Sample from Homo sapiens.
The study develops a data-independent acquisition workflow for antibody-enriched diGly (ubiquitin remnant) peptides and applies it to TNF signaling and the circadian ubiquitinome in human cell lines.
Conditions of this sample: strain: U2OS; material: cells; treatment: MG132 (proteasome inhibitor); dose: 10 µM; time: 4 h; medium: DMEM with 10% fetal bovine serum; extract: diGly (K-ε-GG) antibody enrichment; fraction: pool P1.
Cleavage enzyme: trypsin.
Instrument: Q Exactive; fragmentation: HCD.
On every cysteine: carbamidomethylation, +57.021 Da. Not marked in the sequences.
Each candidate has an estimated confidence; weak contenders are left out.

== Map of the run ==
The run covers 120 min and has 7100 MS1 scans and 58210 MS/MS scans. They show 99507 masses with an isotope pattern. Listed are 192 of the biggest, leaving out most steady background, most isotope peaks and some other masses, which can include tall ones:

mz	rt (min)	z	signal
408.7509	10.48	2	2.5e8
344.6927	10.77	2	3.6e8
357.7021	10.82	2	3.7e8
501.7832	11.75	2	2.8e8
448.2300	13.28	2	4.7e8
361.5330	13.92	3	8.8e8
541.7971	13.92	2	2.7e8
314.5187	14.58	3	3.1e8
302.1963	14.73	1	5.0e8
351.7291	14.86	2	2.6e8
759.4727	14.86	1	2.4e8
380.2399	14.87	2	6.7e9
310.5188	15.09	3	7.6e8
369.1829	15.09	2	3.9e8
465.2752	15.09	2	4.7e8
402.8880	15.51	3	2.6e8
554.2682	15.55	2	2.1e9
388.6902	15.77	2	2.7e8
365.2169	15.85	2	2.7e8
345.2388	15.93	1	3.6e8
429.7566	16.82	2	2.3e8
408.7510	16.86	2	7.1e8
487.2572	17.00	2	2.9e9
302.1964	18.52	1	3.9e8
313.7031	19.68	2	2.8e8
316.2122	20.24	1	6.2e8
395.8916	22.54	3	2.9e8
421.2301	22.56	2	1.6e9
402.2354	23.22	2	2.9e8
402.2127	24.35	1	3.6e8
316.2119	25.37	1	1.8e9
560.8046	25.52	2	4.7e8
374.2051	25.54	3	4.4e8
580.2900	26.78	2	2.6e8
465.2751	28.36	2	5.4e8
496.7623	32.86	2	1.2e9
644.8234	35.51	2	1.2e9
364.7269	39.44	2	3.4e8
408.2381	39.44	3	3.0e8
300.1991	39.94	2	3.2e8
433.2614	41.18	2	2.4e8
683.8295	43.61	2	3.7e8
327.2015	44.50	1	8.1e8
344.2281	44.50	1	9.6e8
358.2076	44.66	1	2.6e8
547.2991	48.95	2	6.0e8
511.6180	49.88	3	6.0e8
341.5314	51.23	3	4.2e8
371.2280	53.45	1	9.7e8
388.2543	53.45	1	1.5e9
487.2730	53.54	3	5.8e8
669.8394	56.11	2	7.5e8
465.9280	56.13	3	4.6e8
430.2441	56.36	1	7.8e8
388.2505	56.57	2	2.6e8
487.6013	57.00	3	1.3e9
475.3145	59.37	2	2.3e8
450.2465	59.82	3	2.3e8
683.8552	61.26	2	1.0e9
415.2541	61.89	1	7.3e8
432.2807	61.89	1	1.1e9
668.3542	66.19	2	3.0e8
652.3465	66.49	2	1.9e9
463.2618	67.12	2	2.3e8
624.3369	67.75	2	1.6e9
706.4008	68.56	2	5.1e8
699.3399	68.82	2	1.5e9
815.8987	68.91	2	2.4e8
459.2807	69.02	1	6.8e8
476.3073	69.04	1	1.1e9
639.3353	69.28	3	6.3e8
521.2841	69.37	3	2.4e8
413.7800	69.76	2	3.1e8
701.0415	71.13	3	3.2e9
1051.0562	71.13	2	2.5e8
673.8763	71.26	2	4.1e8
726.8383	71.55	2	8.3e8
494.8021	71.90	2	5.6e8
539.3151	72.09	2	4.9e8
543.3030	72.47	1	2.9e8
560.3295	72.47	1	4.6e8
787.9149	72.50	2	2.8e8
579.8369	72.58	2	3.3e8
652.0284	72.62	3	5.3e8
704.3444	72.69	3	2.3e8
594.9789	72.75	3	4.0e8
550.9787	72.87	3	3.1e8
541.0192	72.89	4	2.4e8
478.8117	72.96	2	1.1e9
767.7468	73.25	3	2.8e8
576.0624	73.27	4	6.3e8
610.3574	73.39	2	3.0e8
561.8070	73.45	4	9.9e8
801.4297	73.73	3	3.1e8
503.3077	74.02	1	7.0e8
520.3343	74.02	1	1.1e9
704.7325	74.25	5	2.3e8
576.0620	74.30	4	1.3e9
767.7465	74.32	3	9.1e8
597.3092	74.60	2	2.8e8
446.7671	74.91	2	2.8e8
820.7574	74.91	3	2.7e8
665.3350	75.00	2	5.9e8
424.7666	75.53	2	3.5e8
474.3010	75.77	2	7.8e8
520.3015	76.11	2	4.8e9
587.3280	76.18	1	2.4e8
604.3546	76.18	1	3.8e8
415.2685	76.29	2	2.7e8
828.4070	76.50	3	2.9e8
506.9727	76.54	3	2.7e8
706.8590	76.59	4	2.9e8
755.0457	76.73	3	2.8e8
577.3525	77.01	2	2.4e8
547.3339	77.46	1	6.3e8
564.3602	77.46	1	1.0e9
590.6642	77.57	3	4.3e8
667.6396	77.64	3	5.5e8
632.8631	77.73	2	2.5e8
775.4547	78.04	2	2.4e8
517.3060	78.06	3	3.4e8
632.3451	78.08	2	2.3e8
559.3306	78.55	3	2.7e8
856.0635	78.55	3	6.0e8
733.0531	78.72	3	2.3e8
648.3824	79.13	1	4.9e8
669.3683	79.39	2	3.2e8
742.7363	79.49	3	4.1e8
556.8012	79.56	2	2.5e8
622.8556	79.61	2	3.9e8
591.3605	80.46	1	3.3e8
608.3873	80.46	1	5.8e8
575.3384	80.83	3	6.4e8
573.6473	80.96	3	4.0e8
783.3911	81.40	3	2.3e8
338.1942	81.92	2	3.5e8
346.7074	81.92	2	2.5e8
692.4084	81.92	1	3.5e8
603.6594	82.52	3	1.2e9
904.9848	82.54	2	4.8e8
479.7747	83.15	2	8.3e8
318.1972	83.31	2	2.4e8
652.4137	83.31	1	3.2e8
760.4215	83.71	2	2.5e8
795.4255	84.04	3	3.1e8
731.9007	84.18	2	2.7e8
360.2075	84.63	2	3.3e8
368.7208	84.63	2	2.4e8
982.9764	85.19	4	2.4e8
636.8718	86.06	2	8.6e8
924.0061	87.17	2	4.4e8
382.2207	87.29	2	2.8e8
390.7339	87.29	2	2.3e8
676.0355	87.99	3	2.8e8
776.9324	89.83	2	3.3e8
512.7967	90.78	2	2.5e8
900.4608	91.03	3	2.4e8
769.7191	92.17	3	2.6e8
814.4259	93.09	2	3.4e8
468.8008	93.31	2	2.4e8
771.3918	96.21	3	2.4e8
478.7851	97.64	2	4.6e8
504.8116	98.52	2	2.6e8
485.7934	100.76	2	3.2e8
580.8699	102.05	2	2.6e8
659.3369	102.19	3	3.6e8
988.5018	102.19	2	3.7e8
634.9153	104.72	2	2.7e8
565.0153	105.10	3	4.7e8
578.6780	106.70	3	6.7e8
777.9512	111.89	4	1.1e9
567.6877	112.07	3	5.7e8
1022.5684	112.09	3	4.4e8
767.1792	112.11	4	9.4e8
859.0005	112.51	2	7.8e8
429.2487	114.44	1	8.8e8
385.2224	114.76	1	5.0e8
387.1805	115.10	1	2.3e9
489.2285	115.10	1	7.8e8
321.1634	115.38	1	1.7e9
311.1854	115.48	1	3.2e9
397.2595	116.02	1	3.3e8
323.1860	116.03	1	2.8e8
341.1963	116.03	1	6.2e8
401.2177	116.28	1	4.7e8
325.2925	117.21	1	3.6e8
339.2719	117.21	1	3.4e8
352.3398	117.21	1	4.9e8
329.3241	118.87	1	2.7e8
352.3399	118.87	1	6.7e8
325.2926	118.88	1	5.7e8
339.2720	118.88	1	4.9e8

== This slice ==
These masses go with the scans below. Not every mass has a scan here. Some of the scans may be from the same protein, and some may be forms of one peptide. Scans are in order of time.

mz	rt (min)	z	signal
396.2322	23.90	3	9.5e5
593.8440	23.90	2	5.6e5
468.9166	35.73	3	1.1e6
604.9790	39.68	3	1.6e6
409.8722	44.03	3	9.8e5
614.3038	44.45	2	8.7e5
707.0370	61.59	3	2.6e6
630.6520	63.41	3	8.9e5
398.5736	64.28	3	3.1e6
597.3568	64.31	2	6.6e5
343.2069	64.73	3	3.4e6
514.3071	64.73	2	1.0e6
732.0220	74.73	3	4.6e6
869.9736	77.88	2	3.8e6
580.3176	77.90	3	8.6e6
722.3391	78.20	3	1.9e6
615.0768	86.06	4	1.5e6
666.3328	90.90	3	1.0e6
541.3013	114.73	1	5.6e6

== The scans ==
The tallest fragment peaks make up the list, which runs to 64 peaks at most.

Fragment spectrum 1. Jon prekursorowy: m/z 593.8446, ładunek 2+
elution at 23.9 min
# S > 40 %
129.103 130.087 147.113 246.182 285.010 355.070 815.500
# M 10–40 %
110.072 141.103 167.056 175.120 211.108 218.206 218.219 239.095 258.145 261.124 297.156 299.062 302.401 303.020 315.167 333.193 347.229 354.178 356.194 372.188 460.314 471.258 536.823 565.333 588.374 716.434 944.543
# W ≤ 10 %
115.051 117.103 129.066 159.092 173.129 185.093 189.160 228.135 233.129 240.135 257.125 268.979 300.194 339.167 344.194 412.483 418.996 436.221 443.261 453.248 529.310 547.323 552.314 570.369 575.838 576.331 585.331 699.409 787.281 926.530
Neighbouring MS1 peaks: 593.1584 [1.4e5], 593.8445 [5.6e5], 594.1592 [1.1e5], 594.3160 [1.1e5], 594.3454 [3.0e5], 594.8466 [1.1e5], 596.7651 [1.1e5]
Leading candidate: K[+114.0429]EVQQLTVK (confident, 99%)
Labelled peaks: y1-H2O (129.103); y1-NH3 (130.087); y1 (147.113); y2 (246.182); a2 (344.194); y3 (347.229); b2-H2O (354.178); internal VQQ (356.194); b2 (372.188); a3 (443.261); b3-H2O (453.248); y4 (460.314); b3 (471.258); precursor-NH3++ (585.331); y5 (588.374); y6-NH3 (699.409); y6 (716.434); y7 (815.500); y8-H2O (926.530); y8 (944.543)

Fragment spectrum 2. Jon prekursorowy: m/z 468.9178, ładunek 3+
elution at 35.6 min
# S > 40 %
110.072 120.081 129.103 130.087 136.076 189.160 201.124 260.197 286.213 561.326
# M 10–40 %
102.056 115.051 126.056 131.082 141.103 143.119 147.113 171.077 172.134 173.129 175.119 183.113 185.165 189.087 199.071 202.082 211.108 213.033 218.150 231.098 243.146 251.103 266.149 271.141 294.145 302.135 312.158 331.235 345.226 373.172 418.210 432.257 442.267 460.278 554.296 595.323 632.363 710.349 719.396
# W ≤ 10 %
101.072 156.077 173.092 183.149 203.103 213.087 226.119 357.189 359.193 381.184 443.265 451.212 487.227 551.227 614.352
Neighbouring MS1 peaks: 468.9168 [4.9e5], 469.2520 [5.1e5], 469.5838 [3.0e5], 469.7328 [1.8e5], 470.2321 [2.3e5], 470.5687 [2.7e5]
Leading candidate: K[+114.0429]TVVTPLDM[+15.9949]NR selected as M+1 (unlikely, 25%); alternatively KTWDIELSDVAK (unlikely, 10%)
Labelled peaks under the best match: y1 (175.119); y6++ (381.184); b3 (443.265); y4-CH4SO (487.227); y4 (551.227)

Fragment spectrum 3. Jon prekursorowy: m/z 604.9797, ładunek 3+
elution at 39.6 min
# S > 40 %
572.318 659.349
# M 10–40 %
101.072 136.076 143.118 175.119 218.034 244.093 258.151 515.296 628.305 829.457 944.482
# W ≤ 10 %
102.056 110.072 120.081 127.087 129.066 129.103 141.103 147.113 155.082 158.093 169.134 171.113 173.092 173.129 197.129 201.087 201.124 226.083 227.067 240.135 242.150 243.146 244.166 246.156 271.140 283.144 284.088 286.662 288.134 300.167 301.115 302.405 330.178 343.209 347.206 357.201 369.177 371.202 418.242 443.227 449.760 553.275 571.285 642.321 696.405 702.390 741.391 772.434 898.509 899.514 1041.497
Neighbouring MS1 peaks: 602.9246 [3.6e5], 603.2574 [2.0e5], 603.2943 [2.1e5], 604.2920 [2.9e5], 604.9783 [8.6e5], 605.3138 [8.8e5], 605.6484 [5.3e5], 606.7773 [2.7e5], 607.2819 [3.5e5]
Leading candidate: GK[+114.0429]AEAGLQDGISGPATAR (confident, 99%)
Labelled peaks: immonium Q (101.072); immonium E (102.056); internal GP-CO (127.087); internal AG (129.066); internal GL-CO (143.118); internal GP (155.082); y1-NH3 (158.093); internal GL (171.113); internal AT (173.092); internal IS-CO (173.129); y1 (175.119); internal AE (201.087); internal IS (201.124); internal LQ (242.150); internal QD (244.093); y2 (246.156); y5++ (258.151); b2-NH3 (283.144); y6++ (286.662); b2 (300.167); internal QDG (301.115); y7++ (330.178); a3 (343.209); y3 (347.206); b3 (371.202); y4 (418.242); internal K[+114.0429]AE (443.227); y5 (515.296); b5-H2O (553.275); b5 (571.285); y6 (572.318); b6 (628.305); y7-NH3 (642.321); y7 (659.349); b7 (741.391); y8 (772.434); y9 (829.457); y10 (944.482); b10 (1041.497)

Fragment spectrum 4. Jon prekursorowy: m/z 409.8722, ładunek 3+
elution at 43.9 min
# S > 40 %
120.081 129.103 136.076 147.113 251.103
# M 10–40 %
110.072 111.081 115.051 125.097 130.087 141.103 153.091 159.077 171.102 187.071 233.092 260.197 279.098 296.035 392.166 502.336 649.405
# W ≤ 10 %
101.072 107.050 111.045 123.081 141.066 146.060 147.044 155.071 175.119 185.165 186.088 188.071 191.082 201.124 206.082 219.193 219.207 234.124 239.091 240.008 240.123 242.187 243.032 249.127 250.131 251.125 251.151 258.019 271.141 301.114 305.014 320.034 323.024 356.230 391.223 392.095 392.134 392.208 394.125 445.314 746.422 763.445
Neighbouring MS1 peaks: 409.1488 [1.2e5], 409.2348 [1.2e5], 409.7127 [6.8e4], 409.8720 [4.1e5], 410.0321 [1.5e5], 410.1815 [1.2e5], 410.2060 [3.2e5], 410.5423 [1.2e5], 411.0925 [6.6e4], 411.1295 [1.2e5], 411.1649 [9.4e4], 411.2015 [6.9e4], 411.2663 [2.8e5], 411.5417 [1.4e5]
Leading candidate: DYDANFK[+114.0429]IK (confident, 99%)
Labelled peaks: immonium F (120.081); y1-H2O (129.103); y1-NH3 (130.087); immonium Y (136.076); y1 (147.113); internal DA-CO (159.077); internal AN (186.088); internal DA (187.071); y2-H2O (242.187); a2 (251.103); y2 (260.197); b2 (279.098); internal DAN (301.114); internal K[+114.0429]I (356.230); b3 (394.125); y3 (502.336); y4 (649.405); y5-NH3 (746.422); y5 (763.445)

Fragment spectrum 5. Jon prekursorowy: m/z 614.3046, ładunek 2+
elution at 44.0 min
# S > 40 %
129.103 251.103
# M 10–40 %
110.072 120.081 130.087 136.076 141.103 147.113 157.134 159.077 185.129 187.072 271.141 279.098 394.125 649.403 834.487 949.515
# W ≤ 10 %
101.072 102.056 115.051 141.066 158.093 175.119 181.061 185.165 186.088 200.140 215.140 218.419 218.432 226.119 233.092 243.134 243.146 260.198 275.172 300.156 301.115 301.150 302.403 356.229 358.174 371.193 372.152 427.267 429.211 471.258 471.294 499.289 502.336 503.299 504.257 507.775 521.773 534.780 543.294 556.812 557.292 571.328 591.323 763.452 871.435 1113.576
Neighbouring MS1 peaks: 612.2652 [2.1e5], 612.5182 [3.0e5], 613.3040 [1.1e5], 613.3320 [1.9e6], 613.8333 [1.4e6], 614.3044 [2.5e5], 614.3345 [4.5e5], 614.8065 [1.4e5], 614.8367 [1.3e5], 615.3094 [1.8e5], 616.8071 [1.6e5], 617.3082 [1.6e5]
The same neutral mass as scan 4, at another charge and at about the same time. Recurring here: scan 4's b2, b3, y1, y2, y3, y4 and y5.
Leading candidate: DYDANFK[+114.0429]IK (confident, 99%)
Labelled peaks: immonium F (120.081); y1-H2O (129.103); y1-NH3 (130.087); immonium Y (136.076); y1 (147.113); a2 (251.103); y2 (260.198); b2 (279.098); internal DAN (301.115); b3 (394.125); y3 (502.336); internal FK[+114.0429]I (503.299); internal NFK[+114.0429] (504.257); y4 (649.403); y5 (763.452); y6 (834.487); y7 (949.515)

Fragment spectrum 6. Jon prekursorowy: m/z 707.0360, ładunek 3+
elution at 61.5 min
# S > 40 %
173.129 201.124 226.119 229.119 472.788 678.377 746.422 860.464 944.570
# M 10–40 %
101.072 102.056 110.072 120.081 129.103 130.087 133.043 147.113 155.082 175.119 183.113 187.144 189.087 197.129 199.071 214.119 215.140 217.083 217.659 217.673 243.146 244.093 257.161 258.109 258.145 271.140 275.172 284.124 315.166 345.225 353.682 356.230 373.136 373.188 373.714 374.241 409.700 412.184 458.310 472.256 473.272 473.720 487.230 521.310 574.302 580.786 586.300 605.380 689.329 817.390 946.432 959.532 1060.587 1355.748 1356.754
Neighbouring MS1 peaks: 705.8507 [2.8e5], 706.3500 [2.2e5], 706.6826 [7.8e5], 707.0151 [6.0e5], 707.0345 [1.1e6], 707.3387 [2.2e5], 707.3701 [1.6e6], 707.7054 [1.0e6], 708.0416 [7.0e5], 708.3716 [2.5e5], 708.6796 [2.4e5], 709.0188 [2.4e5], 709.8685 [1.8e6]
Leading candidate: LK[+114.0429]AM[+15.9949]DQEITVNPQFVQK (confident, 99%)
Labelled peaks: immonium Q (101.072); immonium E (102.056); immonium F (120.081); y1-H2O (129.103); y1-NH3 (130.087); y1 (147.113); y2-H2O (257.161); y2-NH3 (258.145); y2 (275.172); internal TVN (315.166); b2 (356.230); internal DQE (373.136); internal PQF (373.188); y6++ (373.714); y3 (374.241); internal PQFV (472.256); b7++ (473.720); internal NPQF (487.230); y4 (521.310); b4 (574.302); b9++ (580.786); b5 (689.329); y6 (746.422); b6 (817.390); y7 (860.464); b7 (946.432); y8 (959.532); y9 (1060.587)

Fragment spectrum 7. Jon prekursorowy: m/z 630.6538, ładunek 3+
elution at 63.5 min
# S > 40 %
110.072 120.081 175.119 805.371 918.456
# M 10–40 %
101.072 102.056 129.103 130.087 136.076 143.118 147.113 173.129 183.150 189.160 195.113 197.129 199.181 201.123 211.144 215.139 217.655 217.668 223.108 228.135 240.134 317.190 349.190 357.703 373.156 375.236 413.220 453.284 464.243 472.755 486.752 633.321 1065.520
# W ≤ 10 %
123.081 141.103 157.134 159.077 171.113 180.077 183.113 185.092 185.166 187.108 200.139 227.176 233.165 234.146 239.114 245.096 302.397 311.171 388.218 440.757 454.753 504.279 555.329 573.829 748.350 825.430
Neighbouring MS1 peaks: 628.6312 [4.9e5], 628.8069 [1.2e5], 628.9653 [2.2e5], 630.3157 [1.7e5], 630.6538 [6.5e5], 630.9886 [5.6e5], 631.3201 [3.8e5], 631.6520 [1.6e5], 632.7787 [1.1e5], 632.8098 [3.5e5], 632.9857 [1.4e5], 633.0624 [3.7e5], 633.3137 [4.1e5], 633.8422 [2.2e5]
Leading candidate: PIK[+114.0429]PM[+15.9949]QFLGDEETVR (confident, 98%)
Labelled peaks: immonium Q (101.072); immonium E (102.056); immonium F (120.081); internal LG-CO (143.118); internal LG (171.113); internal TV-CO (173.129); y1 (175.119); internal TV-H2O (183.113); a2 (183.150); internal TV (201.123); b2 (211.144); internal PM[+15.9949] (245.096); b5++ (349.190); internal PM[+15.9949]Q (373.156); y3 (375.236); b6++ (413.220); b3 (453.284); b7++ (486.752); y4 (504.279); y5 (633.321); y6 (748.350); y7 (805.371); b6 (825.430); y8 (918.456); y9 (1065.520)

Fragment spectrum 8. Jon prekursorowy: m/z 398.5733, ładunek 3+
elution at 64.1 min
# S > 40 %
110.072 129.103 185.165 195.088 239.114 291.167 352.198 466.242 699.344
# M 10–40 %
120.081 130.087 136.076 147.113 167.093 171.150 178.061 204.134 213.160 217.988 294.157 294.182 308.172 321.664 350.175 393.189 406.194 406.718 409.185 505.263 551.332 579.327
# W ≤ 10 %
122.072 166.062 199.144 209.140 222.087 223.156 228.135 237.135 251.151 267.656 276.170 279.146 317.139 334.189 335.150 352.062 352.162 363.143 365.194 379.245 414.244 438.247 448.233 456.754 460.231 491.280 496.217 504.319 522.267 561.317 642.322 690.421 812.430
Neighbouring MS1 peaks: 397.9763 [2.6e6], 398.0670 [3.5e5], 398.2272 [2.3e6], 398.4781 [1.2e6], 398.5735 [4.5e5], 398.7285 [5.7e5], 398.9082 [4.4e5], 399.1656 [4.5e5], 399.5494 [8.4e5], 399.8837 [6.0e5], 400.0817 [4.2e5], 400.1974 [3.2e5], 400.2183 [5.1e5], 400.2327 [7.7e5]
Leading candidate: VLPGHSVPLFK (confident, 99%)
Labelled peaks: immonium H (110.072); immonium F (120.081); y1-H2O (129.103); y1-NH3 (130.087); y1 (147.113); a2 (185.165); y3++ (204.134); b2 (213.160); y2-H2O (276.170); y2 (294.182); y7++ (414.244); y9++ (491.280); y4 (504.319); y6 (690.421)

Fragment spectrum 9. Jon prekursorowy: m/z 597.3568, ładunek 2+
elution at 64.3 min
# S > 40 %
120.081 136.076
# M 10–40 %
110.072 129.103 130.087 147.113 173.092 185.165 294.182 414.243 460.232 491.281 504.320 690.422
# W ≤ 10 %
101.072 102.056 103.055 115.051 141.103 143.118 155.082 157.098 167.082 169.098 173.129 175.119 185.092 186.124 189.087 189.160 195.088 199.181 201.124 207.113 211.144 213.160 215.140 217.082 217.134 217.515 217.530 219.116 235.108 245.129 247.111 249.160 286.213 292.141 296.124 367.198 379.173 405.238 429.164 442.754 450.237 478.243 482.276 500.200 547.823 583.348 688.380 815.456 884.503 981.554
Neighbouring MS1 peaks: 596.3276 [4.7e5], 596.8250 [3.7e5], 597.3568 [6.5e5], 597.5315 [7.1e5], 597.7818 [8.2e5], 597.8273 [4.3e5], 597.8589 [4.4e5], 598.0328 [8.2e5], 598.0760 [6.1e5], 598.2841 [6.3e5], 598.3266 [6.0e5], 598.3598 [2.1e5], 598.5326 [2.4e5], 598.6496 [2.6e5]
Same neutral mass as scan 8, at another charge and at about the same time. Recurring here: that scan's b2, y1, y2, y4, y6, y7++ and y9++.
Leading candidate: VLPGHSVPLFK (confident, 99%)
Labelled peaks: immonium H (110.072); immonium F (120.081); y1-H2O (129.103); y1-NH3 (130.087); y1 (147.113); internal PG (155.082); a2 (185.165); internal GH (195.088); internal LP (211.144); b2 (213.160); internal PGH (292.141); y2 (294.182); internal PGHS (379.173); y7-H2O++ (405.238); y7++ (414.243); y8++ (442.754); internal PGHSV (478.243); y9-H2O++ (482.276); y9++ (491.281); y4 (504.320); y10++ (547.823); y6 (690.422); y8 (884.503); y9 (981.554)

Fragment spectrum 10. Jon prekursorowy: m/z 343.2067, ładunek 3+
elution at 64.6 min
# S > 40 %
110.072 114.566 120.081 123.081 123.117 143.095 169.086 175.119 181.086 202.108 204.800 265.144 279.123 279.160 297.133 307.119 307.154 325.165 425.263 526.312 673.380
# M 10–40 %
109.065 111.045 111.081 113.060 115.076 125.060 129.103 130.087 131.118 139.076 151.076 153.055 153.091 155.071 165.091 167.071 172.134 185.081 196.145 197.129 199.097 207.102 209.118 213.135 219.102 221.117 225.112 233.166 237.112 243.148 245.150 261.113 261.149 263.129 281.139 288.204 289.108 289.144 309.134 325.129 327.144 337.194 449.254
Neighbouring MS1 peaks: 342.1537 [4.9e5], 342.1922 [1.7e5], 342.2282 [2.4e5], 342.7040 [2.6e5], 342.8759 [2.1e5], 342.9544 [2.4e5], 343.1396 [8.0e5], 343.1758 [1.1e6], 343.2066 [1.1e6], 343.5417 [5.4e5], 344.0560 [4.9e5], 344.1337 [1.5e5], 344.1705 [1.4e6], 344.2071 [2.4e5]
Leading candidate: LQLFTHLR (confident, 99%)
Labelled peaks: immonium H (110.072); immonium F (120.081); y1 (175.119); y3++ (213.135); y2 (288.204); y5++ (337.194); y3 (425.263); y7-NH3++ (449.254); y4 (526.312); y5 (673.380)

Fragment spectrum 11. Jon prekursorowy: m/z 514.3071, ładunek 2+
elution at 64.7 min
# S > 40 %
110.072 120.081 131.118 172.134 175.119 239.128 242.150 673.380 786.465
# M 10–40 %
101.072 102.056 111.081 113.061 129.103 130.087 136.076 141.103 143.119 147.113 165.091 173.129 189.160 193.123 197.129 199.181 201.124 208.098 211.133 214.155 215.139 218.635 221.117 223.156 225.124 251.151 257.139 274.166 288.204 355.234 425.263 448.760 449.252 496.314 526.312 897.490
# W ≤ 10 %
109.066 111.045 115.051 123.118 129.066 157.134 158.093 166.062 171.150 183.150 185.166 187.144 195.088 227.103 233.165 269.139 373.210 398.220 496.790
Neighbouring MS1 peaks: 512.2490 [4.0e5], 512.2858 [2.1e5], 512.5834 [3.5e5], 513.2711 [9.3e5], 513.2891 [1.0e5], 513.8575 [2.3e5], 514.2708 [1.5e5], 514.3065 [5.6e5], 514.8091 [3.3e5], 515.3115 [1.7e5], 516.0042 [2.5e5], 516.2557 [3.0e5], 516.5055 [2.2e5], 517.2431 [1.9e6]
Same neutral mass as scan 10, in a different charge state and at about the same time. Shared peaks include scan 10's y1, y2, y3, y4 and y5.
Leading candidate: LQLFTHLR (confident, 99%)
Labelled peaks: immonium Q (101.072); immonium H (110.072); immonium F (120.081); y1-NH3 (158.093); y1 (175.119); a2 (214.155); internal HL-CO (223.156); b2-NH3 (225.124); b2 (242.150); internal HL (251.151); y2 (288.204); b3 (355.234); y3 (425.263); y7-H2O++ (448.760); y7-NH3++ (449.252); y4 (526.312); y5 (673.380); y6 (786.465); y7-NH3 (897.490)

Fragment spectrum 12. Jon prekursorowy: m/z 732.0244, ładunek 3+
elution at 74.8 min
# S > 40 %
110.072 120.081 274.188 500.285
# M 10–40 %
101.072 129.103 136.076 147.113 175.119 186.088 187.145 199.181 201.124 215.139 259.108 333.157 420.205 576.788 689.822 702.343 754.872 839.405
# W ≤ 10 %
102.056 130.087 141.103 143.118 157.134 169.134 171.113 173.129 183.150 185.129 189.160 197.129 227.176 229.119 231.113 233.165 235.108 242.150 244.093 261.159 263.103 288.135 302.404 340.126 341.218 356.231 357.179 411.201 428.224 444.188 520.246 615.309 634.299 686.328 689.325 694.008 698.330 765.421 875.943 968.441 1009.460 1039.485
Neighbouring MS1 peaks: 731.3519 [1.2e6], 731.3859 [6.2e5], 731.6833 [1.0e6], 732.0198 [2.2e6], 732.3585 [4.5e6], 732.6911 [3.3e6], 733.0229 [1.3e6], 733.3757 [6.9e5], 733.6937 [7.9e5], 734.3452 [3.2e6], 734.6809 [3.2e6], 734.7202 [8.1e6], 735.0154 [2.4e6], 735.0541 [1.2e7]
Leading candidate: [-17.0265]-QFGQK[+114.0429]LQDLAEHSDPEVR (confident, 99%)
Labelled peaks: immonium Q (101.072); immonium E (102.056); immonium H (110.072); immonium F (120.081); internal LA-CO (157.134); y1 (175.119); internal LA (185.129); internal GQ (186.088); internal DL-CO (201.124); internal DL (229.119); a2 (231.113); internal LQ (242.150); internal QD (244.093); b2 (259.108); y2 (274.188); a3 (288.135); internal FGQ (333.157); internal HSD (340.126); internal K[+114.0429]L (356.231); internal LQD (357.179); y7-H2O++ (411.201); y7++ (420.205); internal GQK[+114.0429] (428.224); b4 (444.188); y4 (500.285); y9++ (520.246); y10++ (576.788); y5 (615.309); y11++ (634.299); b5 (686.328); y12-H2O++ (689.325); y12-NH3++ (689.822); y12++ (698.330); y6 (702.343); y13++ (754.872); y7 (839.405); y14++ (875.943); y8 (968.441); y9 (1039.485)

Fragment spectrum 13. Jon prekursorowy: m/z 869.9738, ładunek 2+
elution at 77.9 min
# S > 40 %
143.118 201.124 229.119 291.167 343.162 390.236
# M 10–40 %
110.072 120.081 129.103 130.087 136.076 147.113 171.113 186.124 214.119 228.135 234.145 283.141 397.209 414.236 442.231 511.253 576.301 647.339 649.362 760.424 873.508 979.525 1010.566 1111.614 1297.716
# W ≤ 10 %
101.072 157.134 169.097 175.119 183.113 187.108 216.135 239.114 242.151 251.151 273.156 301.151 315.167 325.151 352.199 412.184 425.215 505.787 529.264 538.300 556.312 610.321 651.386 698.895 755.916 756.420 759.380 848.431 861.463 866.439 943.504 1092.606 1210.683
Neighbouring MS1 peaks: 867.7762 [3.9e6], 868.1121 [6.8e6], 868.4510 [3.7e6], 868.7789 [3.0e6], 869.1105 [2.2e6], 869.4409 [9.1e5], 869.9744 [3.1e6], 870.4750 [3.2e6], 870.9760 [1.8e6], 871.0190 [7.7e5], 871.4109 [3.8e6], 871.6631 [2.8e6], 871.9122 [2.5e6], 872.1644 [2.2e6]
Leading candidate: DLNVSVTHLIAGEVGSK (confident, 99%)
Labelled peaks: immonium H (110.072); y1-H2O (129.103); y1-NH3 (130.087); y1 (147.113); internal VS-H2O (169.097); internal NV-CO (186.124); internal VS (187.108); a2 (201.124); internal NV (214.119); y2-H2O (216.135); internal LN (228.135); b2 (229.119); y2 (234.145); internal TH (239.114); internal IAG (242.151); internal HL (251.151); y3-H2O (273.156); internal NVS-H2O (283.141); y3 (291.167); internal NVS (301.151); a3 (315.167); b3-H2O (325.151); b3 (343.162); internal THL (352.199); y4 (390.236); a4 (414.236); b8-NH3++ (425.215); b4 (442.231); y10++ (505.787); b5-H2O (511.253); b5 (529.264); b10-NH3++ (538.300); y11++ (556.312); y6 (576.301); b6-H2O (610.321); y7 (647.339); y13++ (649.362); y14++ (698.895); y15++ (755.916); y15++ M+1 (756.420); y8 (760.424); b8-H2O (848.431); precursor-NH3++ (861.463); b8 (866.439); y9 (873.508); b9 (979.525); y10 (1010.566); b10 (1092.606); y11 (1111.614); y12 (1210.683); y13 (1297.716)

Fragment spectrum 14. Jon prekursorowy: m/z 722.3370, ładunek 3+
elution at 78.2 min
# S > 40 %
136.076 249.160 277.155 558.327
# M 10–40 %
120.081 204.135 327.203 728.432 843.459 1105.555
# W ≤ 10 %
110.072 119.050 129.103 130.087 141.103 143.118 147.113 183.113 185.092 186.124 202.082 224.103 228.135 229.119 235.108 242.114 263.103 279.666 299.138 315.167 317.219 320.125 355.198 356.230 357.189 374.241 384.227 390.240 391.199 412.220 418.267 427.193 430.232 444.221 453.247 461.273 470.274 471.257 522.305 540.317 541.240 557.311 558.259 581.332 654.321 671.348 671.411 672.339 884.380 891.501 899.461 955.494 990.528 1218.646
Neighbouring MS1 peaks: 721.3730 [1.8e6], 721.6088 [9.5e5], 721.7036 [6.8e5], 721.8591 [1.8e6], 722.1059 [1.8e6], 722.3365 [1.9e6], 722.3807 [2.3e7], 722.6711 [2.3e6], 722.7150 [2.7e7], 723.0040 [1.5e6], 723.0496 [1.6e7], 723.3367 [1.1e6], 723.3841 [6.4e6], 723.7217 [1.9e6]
Leading candidate: HFLCYYYYGGM[+15.9949]IYTGLK (probable, 85%)
Labelled peaks: immonium H (110.072); immonium F (120.081); y1-H2O (129.103); y1-NH3 (130.087); immonium Y (136.076); y1 (147.113); y3 (317.219); y7-H2O++ (412.220); y4 (418.267); y5 (581.332); b6 (884.380); y9-CH4SO (891.501); y9 (955.494)

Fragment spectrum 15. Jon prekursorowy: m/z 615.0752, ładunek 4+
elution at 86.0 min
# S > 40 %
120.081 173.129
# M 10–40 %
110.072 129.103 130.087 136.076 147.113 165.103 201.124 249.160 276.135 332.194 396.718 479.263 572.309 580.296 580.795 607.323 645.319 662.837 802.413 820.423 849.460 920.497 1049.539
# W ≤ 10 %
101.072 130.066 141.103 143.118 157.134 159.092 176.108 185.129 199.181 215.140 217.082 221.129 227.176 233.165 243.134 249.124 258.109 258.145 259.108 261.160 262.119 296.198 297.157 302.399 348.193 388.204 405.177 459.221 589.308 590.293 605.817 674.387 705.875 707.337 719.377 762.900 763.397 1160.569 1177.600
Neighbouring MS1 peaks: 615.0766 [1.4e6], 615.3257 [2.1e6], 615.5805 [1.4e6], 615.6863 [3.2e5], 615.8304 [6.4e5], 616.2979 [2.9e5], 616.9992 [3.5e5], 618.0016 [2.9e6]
Leading candidate: FTK[+114.0429]SELISIFQEAK[+114.0429]QFGQK (probable, 90%)
Labelled peaks: immonium Q (101.072); immonium F (120.081); y1-H2O (129.103); y1-NH3 (130.087); y1 (147.113); internal IS-CO (173.129); internal LI-CO (199.181); internal IS (201.124); internal EL-CO (215.140); internal SE (217.082); a2 (221.129); internal LI (227.176); internal IF-CO (233.165); internal EL (243.134); b2 (249.124); internal QE (258.109); y2-NH3 (258.145); internal IF (261.160); internal FQ (276.135); y3 (332.194); internal SIF (348.193); internal FQE (405.177); internal K[+114.0429]SE (459.221); y4 (479.263); internal K[+114.0429]SEL (572.309); y9-H2O++ (580.296); y9-NH3++ (580.795); y9++ (589.308); y5-NH3 (590.293); y5 (607.323); y10++ (662.837); b5 (707.337); y11++ (719.377); y12++ (762.900); y12++ M+1 (763.397); b6-H2O (802.413); b6 (820.423); y6 (849.460); y7 (920.497); y8 (1049.539); y9-NH3 (1160.569); y9 (1177.600)

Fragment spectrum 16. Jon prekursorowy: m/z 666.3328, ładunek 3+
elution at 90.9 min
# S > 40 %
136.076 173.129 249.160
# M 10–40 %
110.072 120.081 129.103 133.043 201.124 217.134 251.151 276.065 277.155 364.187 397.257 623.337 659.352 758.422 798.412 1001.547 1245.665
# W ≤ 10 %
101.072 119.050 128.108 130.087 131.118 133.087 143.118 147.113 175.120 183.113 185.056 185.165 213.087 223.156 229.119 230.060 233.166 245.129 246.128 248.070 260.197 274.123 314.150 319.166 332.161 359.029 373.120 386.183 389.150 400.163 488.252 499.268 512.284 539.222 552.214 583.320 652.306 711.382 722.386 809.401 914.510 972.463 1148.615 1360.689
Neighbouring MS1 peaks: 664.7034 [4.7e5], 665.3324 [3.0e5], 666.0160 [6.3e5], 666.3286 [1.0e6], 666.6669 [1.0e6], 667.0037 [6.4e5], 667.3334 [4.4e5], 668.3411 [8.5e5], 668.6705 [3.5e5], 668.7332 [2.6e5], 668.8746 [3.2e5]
Leading candidate: SLYICDPFSGVVFDHLK (confident, 99%)
Labelled peaks: immonium H (110.072); immonium F (120.081); y1-H2O (129.103); y1-NH3 (130.087); immonium C(cam) (133.043); immonium Y (136.076); y1 (147.113); a2 (173.129); b2-H2O (183.113); b2 (201.124); internal DP (213.087); internal PF-CO (217.134); internal HL-CO (223.156); internal PF (245.129); internal IC-CO (246.128); internal CD-CO (248.070); internal LY-CO (249.160); internal HL (251.151); y2 (260.197); internal IC (274.123); internal CD (276.065); internal LY (277.155); internal PFS-H2O (314.150); internal PFS (332.161); b3 (364.187); internal CDP (373.120); internal ICD (389.150); y3 (397.257); internal FDH (400.163); internal PFSGV (488.252); y4 (512.284); internal YICD (552.214); y11++ (623.337); y5 (659.352); y6 (758.422); y8 (914.510); y9 (1001.547); y10 (1148.615); y11 (1245.665); y12 (1360.689)

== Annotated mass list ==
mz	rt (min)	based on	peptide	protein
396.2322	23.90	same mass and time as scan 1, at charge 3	K[+114.0429]EVQQLTVK	TOPBP1
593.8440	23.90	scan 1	K[+114.0429]EVQQLTVK	TOPBP1
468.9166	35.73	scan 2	K[+114.0429]TVVTPLDM[+15.9949]NR selected as M+1 (only a guess)	TOPBP1, if the peptide is right
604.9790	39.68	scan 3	GK[+114.0429]AEAGLQDGISGPATAR	ARMCX5
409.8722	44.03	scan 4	DYDANFK[+114.0429]IK	MRPL45
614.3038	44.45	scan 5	DYDANFK[+114.0429]IK	MRPL45
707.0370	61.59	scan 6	LK[+114.0429]AM[+15.9949]DQEITVNPQFVQK	COPS3
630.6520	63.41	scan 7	PIK[+114.0429]PM[+15.9949]QFLGDEETVR	PGAM1
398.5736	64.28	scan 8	VLPGHSVPLFK	TOPBP1
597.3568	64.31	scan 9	VLPGHSVPLFK	TOPBP1
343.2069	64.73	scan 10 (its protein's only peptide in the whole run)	LQLFTHLR	JADE1 (rests on one peptide)
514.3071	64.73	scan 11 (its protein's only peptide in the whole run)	LQLFTHLR	JADE1 (rests on one peptide)
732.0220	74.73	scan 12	[-17.0265]-QFGQK[+114.0429]LQDLAEHSDPEVR	ARMCX5
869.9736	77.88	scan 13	DLNVSVTHLIAGEVGSK	TOPBP1
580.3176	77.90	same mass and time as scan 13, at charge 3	DLNVSVTHLIAGEVGSK	TOPBP1
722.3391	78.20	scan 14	HFLCYYYYGGM[+15.9949]IYTGLK	COPS3
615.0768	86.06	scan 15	FTK[+114.0429]SELISIFQEAK[+114.0429]QFGQK	ARMCX5
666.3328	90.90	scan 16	SLYICDPFSGVVFDHLK	TOPBP1
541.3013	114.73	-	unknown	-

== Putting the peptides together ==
- Scans 1, 8, 9, 13 and 16: 4 peptides of DNA topoisomerase 2-binding protein 1 (TOPBP1, Q92547). These scans cover residues 56-72, 138-154, 216-224 and 1422-1432 of its 1522 residues. Scan 2 may belong here too.
- Scans 3, 12 and 15: 3 peptides of Armadillo repeat-containing X-linked protein 5 (ARMCX5, Q6P1M9). These scans cover residues 12-29 and 517-548 of its 558 residues.
- Scans 6 and 14: 2 peptides of COP9 signalosome complex subunit 3 (COPS3, Q9UNS2). These scans cover residues 180-196 and 390-406 of its 423 residues.